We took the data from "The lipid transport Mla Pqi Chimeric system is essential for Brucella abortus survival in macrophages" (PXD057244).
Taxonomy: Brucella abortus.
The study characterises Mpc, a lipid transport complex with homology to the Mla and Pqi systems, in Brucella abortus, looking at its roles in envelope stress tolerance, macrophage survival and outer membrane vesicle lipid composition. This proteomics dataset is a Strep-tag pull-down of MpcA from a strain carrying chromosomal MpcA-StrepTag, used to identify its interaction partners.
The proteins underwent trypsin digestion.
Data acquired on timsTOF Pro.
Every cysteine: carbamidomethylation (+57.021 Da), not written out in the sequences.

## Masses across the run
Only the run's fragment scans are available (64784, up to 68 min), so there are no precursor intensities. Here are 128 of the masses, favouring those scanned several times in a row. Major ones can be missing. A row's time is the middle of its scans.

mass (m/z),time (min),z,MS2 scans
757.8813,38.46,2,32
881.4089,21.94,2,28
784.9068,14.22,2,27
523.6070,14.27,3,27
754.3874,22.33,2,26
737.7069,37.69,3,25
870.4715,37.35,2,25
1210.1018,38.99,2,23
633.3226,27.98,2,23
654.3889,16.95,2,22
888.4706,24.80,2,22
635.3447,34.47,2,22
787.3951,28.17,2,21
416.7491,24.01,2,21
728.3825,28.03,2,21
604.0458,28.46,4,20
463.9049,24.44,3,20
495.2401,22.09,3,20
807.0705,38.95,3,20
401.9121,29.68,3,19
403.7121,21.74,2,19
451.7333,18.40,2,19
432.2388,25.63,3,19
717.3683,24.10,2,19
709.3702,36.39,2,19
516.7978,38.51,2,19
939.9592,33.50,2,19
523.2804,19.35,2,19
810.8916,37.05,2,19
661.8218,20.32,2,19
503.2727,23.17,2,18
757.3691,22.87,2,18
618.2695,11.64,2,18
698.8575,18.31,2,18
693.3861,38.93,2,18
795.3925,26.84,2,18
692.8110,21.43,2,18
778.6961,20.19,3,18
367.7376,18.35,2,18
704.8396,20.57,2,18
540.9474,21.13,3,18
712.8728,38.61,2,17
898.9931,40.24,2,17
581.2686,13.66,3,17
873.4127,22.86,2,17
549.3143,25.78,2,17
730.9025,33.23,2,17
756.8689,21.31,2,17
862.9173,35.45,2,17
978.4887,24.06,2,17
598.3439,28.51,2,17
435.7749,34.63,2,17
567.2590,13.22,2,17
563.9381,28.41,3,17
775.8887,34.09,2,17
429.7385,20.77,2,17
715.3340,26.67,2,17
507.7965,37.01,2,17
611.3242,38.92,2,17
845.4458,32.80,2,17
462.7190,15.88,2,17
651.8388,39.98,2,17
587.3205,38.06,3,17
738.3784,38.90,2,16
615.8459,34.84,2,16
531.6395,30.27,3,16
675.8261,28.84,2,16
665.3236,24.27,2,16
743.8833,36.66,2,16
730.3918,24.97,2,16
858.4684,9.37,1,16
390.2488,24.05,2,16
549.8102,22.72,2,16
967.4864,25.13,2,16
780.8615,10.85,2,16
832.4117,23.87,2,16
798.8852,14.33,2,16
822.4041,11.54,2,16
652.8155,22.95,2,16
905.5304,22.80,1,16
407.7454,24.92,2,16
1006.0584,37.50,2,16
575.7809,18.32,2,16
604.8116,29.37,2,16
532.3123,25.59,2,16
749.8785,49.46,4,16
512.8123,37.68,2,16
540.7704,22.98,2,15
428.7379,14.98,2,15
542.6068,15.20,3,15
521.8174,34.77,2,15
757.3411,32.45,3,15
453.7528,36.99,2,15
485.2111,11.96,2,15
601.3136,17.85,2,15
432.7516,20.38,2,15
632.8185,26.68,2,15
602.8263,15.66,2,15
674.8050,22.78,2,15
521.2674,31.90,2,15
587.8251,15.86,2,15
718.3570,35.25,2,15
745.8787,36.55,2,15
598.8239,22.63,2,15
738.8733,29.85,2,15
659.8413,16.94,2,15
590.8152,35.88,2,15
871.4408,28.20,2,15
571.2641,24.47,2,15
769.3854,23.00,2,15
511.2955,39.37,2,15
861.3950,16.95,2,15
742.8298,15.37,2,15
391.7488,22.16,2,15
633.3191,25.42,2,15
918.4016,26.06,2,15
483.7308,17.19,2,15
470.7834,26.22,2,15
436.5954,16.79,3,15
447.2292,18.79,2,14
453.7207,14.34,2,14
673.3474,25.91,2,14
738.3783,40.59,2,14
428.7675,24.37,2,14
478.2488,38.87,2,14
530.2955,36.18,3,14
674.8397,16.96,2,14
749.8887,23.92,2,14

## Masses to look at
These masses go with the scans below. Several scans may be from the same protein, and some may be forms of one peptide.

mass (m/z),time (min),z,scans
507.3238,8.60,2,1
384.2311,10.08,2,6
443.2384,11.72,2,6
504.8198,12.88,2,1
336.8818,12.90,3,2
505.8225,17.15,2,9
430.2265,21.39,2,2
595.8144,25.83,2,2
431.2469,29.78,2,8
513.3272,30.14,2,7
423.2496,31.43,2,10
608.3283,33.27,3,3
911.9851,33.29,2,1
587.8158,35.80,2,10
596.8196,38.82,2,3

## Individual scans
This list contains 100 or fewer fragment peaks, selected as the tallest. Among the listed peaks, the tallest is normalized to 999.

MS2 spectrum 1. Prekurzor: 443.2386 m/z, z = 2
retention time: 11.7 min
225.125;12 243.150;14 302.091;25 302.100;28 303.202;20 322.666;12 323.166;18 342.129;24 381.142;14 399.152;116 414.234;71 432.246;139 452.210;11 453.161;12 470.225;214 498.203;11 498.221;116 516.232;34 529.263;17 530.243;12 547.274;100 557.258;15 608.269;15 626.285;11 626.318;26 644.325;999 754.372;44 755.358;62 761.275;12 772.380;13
ID: LQPDEGVK 0.99
Protein: Glucose-6-phosphate 1-dehydrogenase (zwf, Q578Q7)
Peak labels:
- y3, 303.202
- y4, 432.246
- y5, 547.274
- y6, 644.325
- y6++, 322.666
- y7, 772.380
- y4-H2O, 414.234
- y5-H2O, 529.263
- y5-NH3, 530.243
- y6-H2O, 626.318
- y7-H2O, 754.372
- y7-NH3, 755.358
- b2-NH3, 225.125
- internal-DEG, 302.100
- internal-PDE, 342.129
- internal-PDEG, 399.152
- internal-PDEGV, 498.221

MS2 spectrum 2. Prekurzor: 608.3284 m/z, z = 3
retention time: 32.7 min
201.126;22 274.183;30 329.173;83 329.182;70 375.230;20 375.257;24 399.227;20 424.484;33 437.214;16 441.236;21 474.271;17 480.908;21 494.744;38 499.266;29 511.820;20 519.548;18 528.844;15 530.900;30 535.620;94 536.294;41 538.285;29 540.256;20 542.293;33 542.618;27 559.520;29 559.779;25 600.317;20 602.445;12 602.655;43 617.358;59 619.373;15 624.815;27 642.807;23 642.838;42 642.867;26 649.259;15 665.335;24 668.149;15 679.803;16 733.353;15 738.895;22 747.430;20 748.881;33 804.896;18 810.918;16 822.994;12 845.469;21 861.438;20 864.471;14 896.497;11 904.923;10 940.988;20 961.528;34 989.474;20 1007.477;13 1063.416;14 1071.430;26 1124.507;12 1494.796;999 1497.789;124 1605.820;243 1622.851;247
ID: SLQPISTHNVEELTVR 0.99
Protein: Glucose-6-phosphate 1-dehydrogenase (zwf, Q578Q7)
Peak labels:
- y2, 274.183
- y3, 375.230
- y5, 617.358
- y7, 845.469
- y11++, 642.838
- y13, 1494.796
- y14, 1622.851
- b2, 201.126
- b3, 329.182
- b8, 864.471
- y13-H2O++, 738.895
- y14-NH3, 1605.820
- prec-NH3+++, 602.655
- internal-PIST, 399.227

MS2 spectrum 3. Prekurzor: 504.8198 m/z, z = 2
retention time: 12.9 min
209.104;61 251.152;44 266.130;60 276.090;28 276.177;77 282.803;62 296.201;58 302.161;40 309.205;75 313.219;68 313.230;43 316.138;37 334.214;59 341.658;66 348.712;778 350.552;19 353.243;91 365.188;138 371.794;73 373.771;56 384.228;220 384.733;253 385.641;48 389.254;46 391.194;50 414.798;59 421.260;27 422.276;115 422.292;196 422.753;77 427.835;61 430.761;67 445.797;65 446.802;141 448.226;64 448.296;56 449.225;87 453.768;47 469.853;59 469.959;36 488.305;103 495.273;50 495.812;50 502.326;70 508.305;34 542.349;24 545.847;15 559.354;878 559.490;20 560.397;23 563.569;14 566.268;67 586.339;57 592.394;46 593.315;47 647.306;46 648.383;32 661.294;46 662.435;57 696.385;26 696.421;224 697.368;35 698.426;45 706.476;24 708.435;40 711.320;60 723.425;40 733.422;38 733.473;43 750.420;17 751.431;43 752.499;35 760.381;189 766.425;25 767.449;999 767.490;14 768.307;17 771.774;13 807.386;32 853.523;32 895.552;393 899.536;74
ID: LKAHGLITR 0.99
Protein: Glucose-6-phosphate 1-dehydrogenase (zwf, Q578Q7)
Peak labels:
- y3, 389.254
- y4, 502.326
- y5, 559.354
- y6, 696.421
- y6++, 348.712
- y7, 767.449
- y7++, 384.228
- y8, 895.552
- b3, 313.219
- b7, 733.473
- y7-NH3, 750.420
- b3-NH3, 296.201
- prec-H2O++, 495.812
- internal-AH, 209.104

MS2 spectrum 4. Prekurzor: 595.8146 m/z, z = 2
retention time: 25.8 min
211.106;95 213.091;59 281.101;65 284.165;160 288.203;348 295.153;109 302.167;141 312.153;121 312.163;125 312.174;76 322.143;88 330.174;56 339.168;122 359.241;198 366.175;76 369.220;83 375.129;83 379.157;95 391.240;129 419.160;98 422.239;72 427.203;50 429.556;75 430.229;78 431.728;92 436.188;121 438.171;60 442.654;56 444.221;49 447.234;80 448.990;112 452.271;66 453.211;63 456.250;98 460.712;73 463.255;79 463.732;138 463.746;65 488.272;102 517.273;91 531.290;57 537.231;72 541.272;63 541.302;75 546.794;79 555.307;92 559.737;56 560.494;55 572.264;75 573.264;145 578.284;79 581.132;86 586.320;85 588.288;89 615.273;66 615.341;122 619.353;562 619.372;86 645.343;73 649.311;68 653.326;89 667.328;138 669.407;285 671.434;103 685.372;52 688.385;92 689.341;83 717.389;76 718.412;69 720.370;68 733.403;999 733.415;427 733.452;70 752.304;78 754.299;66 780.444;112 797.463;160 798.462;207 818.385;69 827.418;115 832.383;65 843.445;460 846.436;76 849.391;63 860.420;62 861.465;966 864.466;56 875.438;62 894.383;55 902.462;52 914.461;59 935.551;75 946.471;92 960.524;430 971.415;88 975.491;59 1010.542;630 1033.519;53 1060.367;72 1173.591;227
ID: ETVQNLM(ox)ALR 0.99
Protein: Glucose-6-phosphate 1-dehydrogenase (zwf, Q578Q7)
Peak labels:
- y2, 288.203
- y3, 359.241
- y5, 619.353
- y6, 733.403
- y7, 861.465
- y8, 960.524
- y9++, 531.290
- b5, 572.264
- b7, 832.383
- y7-CH4SO, 797.463
- b3-H2O, 312.153
- b6-H2O, 667.328
- a3, 302.167

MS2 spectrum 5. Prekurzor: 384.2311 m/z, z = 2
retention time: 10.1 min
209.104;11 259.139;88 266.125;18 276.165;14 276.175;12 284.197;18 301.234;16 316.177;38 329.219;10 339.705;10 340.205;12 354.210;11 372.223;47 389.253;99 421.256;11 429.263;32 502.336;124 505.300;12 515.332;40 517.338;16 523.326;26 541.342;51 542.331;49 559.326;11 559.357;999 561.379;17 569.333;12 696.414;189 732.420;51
Relative to scan 3, this peptide measures about 241.18 Da lighter. Recurring here: that scan's y3, y4, y5 and y6.
ID: AHGLITR 0.99
Protein: Glucose-6-phosphate 1-dehydrogenase (zwf, Q578Q7)
Peak labels:
- y2, 276.165
- y3, 389.253
- y4, 502.336
- y5, 559.357
- y6, 696.414
- b2, 209.104
- b3, 266.125
- y2-NH3, 259.139
- y3-NH3, 372.223
- y5-H2O, 541.342
- y5-NH3, 542.331
- y6-H2O++, 339.705
- y6-NH3++, 340.205
- internal-GLI, 284.197
- internal-HGLI, 421.256

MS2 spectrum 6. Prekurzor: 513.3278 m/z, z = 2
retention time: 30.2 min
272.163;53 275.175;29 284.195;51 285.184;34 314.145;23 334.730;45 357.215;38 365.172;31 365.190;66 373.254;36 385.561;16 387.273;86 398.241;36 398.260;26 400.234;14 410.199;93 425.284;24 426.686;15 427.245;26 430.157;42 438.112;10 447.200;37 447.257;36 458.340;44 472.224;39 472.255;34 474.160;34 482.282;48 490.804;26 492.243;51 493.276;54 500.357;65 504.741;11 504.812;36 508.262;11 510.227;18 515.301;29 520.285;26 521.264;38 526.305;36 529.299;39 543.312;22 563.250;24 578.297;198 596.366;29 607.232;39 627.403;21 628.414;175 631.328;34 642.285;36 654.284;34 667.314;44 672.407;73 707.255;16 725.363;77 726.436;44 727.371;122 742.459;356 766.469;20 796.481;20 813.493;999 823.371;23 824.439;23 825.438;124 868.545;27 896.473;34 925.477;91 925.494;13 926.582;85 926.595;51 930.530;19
ID: VIANQLVIR 0.99
Protein: Glucose-6-phosphate 1-dehydrogenase (zwf, Q578Q7)
Peak labels:
- y3, 387.273
- y4, 500.357
- y5, 628.414
- y6, 742.459
- y7, 813.493
- y8, 926.582
- b3, 284.195
- b4, 398.241
- b5, 526.305
- y7-NH3, 796.481
- prec-NH3++, 504.812
- internal-ANQ, 314.145

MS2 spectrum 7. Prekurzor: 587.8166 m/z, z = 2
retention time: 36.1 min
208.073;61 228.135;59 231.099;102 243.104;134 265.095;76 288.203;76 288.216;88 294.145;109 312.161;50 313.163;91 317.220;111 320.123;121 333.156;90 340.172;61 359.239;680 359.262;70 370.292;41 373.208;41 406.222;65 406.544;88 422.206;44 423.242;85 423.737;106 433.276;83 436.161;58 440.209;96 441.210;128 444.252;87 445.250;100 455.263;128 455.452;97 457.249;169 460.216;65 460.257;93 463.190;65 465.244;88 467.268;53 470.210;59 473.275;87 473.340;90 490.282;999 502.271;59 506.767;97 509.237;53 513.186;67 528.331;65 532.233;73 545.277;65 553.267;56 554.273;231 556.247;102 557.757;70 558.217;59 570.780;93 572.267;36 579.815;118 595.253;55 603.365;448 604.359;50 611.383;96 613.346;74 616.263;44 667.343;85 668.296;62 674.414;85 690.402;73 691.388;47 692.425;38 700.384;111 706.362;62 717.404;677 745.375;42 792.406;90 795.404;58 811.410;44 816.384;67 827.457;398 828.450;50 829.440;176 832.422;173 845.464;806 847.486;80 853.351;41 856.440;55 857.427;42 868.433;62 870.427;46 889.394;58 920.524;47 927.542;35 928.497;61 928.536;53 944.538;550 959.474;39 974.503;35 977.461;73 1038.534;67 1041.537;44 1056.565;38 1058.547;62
Relative to scan 4, this peptide measures about 16.00 Da lighter. The peaks in common include scan 4's b5, y2 and y3. Shifted by that mass: that scan's b7 to 816.384, y5 to 603.365, y6 to 717.404, y7 to 845.464, y8 to 944.538.
ID: ETVQNLMALR 0.99
Protein: Glucose-6-phosphate 1-dehydrogenase (zwf, Q578Q7)
Peak labels:
- y2, 288.203
- y3, 359.239
- y4, 490.282
- y5, 603.365
- y6, 717.404
- y7, 845.464
- y7++, 423.242
- y8, 944.538
- b2, 231.099
- b5, 572.267
- b7, 816.384
- y6-NH3, 700.384
- y7-NH3, 828.450
- b3-H2O, 312.161
- b4-H2O, 440.209
- b6-H2O, 667.343
- internal-VQ, 228.135
- internal-VQNL, 455.263

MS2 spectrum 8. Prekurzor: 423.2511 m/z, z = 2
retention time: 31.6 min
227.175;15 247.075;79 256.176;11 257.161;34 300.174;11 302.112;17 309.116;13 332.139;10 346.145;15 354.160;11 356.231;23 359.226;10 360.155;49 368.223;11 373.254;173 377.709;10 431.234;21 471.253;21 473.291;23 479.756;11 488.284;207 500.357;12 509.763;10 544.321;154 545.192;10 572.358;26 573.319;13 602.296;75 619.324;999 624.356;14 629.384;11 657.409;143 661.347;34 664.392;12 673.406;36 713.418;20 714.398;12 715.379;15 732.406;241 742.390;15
ID: LIMDVVR 0.99
Protein: Glucose-6-phosphate 1-dehydrogenase (zwf, Q578Q7)
Peak labels:
- y3, 373.254
- y4, 488.284
- y5, 619.324
- y6, 732.406
- b2, 227.175
- y2-H2O, 256.176
- y2-NH3, 257.161
- y3-NH3, 356.231
- y4-NH3, 471.253
- y5-NH3, 602.296
- y6-H2O, 714.398
- y6-NH3, 715.379
- internal-MD, 247.075
- internal-MDV, 346.145

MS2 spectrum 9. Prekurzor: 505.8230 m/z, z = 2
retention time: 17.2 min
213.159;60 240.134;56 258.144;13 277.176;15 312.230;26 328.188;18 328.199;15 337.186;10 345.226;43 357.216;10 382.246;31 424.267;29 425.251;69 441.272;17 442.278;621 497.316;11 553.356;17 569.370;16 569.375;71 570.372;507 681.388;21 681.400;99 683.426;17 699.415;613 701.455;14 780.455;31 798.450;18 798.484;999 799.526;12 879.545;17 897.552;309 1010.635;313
ID: IVVEKPIGR 0.99
Protein: Glucose-6-phosphate 1-dehydrogenase (zwf, Q578Q7)
Peak labels:
- y3, 345.226
- y4, 442.278
- y5, 570.372
- y6, 699.415
- y7, 798.484
- y8, 897.552
- b2, 213.159
- b3, 312.230
- b4, 441.272
- b5, 569.370
- y3-NH3, 328.199
- y4-H2O, 424.267
- y4-NH3, 425.251
- y5-NH3++, 277.176
- y6-H2O, 681.400
- y8-H2O, 879.545
- prec, 1010.635
- internal-EK-H2O, 240.134
- internal-EK, 258.144
- internal-VVE, 328.188
- internal-VEK, 357.216

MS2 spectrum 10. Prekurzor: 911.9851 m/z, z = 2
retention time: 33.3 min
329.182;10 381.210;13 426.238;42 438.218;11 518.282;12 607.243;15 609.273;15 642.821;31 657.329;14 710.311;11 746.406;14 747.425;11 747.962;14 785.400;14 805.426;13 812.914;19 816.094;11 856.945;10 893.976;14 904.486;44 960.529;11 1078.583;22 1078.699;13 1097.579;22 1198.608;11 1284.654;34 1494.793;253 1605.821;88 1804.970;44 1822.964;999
ID: SLQPISTHNVEELTVR 0.90
Protein: Glucose-6-phosphate 1-dehydrogenase (zwf, Q578Q7)
Peak labels:
- y6, 746.406
- y11, 1284.654
- y13, 1494.793
- b3, 329.182
- b4, 426.238
- y14-NH3, 1605.821
- prec, 1822.964

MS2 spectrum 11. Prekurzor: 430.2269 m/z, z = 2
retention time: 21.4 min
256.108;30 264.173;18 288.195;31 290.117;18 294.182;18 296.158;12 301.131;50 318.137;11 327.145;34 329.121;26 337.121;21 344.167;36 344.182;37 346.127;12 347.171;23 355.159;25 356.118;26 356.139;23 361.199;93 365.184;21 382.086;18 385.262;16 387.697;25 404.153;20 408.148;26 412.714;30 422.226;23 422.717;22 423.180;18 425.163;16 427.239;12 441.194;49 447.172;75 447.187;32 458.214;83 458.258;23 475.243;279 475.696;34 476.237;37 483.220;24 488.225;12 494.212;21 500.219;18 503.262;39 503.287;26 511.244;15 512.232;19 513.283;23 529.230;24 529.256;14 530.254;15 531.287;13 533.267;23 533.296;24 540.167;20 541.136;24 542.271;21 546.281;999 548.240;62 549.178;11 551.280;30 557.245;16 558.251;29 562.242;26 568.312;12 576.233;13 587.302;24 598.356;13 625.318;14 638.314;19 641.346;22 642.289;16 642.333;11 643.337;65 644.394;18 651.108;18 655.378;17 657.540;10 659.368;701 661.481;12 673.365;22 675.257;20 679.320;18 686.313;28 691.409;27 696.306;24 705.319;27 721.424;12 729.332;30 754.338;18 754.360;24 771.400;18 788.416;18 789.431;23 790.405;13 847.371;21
ID: AEIANWR 0.99
Protein: Glucose-6-phosphate 1-dehydrogenase (zwf, Q578Q7)
Peak labels:
- y2, 361.199
- y3, 475.243
- y4, 546.281
- y5, 659.368
- y6, 788.416
- y3-NH3, 458.214
- y4-NH3, 529.256
- y5-NH3, 642.333
- b3-H2O, 296.158
- internal-NW, 301.131

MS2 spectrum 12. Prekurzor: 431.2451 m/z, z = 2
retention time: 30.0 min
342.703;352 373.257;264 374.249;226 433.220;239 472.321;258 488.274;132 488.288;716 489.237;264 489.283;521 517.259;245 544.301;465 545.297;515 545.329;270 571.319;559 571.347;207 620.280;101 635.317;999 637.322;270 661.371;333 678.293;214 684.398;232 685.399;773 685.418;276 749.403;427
Relative to scan 8, the neutral mass is about 15.99 Da heavier. The peaks in common include that scan's y3 and y4. Shifted by that mass: that scan's y5 to 635.317.
ID: LIM(ox)DVVR 0.95
Protein: Glucose-6-phosphate 1-dehydrogenase (zwf, Q578Q7)
Peak labels:
- y3, 373.257
- y4, 488.288
- y5, 635.317
- b4, 489.237
- y5-CH4SO, 571.319

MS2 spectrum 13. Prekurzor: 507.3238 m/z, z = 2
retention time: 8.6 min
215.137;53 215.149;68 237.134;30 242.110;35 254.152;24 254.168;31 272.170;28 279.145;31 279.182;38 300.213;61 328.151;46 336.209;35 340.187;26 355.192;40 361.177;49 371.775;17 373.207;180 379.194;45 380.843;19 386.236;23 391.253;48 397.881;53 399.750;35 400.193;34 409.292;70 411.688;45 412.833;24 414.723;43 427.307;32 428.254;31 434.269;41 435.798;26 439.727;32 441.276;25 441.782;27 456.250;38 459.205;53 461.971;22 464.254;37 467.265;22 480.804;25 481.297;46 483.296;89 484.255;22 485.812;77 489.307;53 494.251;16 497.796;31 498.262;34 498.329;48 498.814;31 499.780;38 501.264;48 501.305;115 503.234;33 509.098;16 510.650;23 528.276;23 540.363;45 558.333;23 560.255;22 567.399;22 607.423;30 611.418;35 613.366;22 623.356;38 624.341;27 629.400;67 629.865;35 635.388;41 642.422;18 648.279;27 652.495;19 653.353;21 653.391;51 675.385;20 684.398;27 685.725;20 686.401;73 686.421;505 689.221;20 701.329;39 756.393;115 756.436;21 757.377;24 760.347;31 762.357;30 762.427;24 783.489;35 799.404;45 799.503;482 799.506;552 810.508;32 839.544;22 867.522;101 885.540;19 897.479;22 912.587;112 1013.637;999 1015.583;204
ID: TLIGKKPEK 0.99
Protein: Glucose-6-phosphate 1-dehydrogenase (zwf, Q578Q7)
Peak labels:
- y3, 373.207
- y4, 501.305
- y5, 629.400
- y6, 686.421
- y7, 799.503
- y8, 912.587
- b2, 215.137
- b8, 867.522
- b8++, 434.269
- y3-H2O, 355.192
- y4-H2O, 483.296
- y7-H2O++, 391.253
- prec-NH3++, 498.814
- prec, 1013.637

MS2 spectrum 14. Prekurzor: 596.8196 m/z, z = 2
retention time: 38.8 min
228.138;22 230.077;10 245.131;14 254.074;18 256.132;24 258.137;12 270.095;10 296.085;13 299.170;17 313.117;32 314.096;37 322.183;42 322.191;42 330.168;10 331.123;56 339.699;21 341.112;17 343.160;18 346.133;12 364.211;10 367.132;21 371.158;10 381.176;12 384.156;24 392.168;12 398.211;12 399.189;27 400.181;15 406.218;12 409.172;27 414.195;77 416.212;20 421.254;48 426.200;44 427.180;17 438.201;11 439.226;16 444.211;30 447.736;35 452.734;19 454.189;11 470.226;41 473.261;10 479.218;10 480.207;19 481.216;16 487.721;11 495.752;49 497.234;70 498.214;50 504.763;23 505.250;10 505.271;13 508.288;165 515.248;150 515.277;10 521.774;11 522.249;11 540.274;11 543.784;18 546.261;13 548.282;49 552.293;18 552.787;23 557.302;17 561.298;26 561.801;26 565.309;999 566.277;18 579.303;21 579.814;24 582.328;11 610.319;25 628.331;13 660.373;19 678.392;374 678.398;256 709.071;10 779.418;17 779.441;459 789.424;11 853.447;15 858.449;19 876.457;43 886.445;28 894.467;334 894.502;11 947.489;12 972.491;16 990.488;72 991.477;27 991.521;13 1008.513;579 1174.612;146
ID: ALNDTLGSVFR 0.99
Protein: Glucose-6-phosphate 1-dehydrogenase (zwf, Q578Q7)
Peak labels:
- y2, 322.191
- y3, 421.254
- y4, 508.288
- y5, 565.309
- y6, 678.392
- y6++, 339.699
- y7, 779.441
- y8, 894.467
- y8++, 447.736
- y9, 1008.513
- y9++, 504.763
- y10++, 561.298
- b3, 299.170
- b4, 414.195
- b5, 515.248
- b6, 628.331
- y5-NH3, 548.282
- y6-H2O, 660.373
- y8-H2O, 876.457
- y8-NH3++, 439.226
- y9-H2O, 990.488
- y9-NH3, 991.477
- y9-H2O++, 495.752
- y10-H2O++, 552.293
- y10-NH3++, 552.787
- b5-H2O, 497.234
- b5-NH3, 498.214
- b6-H2O, 610.319
- b9-H2O, 853.447
- internal-ND, 230.077
- internal-DTL, 330.168
- internal-NDT, 331.123
- internal-LND, 343.160
- internal-LNDT, 444.211
- y10++ isotope, 561.801

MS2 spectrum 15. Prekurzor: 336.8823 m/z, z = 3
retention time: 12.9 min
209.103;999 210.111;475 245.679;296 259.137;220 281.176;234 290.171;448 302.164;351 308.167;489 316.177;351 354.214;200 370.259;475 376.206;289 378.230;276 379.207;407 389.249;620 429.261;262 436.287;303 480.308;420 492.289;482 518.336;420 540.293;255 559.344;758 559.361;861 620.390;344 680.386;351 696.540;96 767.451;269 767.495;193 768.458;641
The same neutral mass as scan 3, at another charge and at about the same time. Recurring here: scan 3's y3, y5 and y7.
ID: LKAHGLITR 0.90
Protein: Glucose-6-phosphate 1-dehydrogenase (zwf, Q578Q7)
Peak labels:
- y3, 389.249
- y5, 559.361
- y7, 767.451
- b6, 620.390
- y2-NH3, 259.137

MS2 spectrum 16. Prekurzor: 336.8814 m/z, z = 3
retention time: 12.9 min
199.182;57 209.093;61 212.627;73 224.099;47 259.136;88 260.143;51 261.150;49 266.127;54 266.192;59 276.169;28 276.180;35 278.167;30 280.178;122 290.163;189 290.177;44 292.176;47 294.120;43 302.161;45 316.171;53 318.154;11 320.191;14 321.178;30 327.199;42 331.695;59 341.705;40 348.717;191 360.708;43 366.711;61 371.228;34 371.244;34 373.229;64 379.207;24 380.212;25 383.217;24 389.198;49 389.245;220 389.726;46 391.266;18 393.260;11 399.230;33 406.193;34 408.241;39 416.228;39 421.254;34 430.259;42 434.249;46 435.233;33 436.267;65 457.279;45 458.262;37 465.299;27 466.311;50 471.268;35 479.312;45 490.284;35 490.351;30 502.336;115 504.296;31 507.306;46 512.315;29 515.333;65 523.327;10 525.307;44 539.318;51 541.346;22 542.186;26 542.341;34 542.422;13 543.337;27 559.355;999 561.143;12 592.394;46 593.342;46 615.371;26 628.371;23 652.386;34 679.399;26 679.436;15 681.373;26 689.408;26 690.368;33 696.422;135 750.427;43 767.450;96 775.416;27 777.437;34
The same neutral mass as scan 3, in a different charge state and at about the same time. Shared peaks include scan 3's y3, y4, y5, y6, y6++ and y7.
ID: LKAHGLITR 0.99
Protein: Glucose-6-phosphate 1-dehydrogenase (zwf, Q578Q7)
Peak labels:
- y2, 276.169
- y3, 389.245
- y4, 502.336
- y5, 559.355
- y5++, 280.178
- y6, 696.422
- y6++, 348.717
- y7, 767.450
- b5, 507.306
- y2-NH3, 259.136
- y3-H2O, 371.244
- y5-H2O, 541.346
- y6-NH3, 679.399
- y7-NH3, 750.427
- b5-NH3, 490.284
- a5, 479.312
- internal-AHG, 266.127
- internal-AHGL, 379.207
- internal-HGLI, 421.254

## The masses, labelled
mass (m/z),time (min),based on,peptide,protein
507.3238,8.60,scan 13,TLIGKKPEK,zwf
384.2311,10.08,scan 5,AHGLITR,zwf
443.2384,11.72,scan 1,LQPDEGVK,zwf
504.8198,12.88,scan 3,LKAHGLITR,zwf
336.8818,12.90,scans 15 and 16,LKAHGLITR,zwf
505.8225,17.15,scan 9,IVVEKPIGR,zwf
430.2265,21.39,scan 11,AEIANWR,zwf
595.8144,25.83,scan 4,ETVQNLM(ox)ALR,zwf
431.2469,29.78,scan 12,LIM(ox)DVVR,zwf
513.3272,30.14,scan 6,VIANQLVIR,zwf
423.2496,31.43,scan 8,LIMDVVR,zwf
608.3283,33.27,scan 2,SLQPISTHNVEELTVR,zwf
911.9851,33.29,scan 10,SLQPISTHNVEELTVR,zwf
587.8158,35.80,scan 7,ETVQNLMALR,zwf
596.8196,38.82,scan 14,ALNDTLGSVFR,zwf

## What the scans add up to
- Scans 1, 2, 3, 4, 5, 6, 7, 8, 9, 10, 11, 12, 13, 14, 15 and 16: 11 peptides of Glucose-6-phosphate 1-dehydrogenase (zwf, Q578Q7). These scans cover residues 106-114, 134-142, 146-154, 161-171, 185-194, 273-288, 323-329, 369-385 and 424-430 of its 491 residues.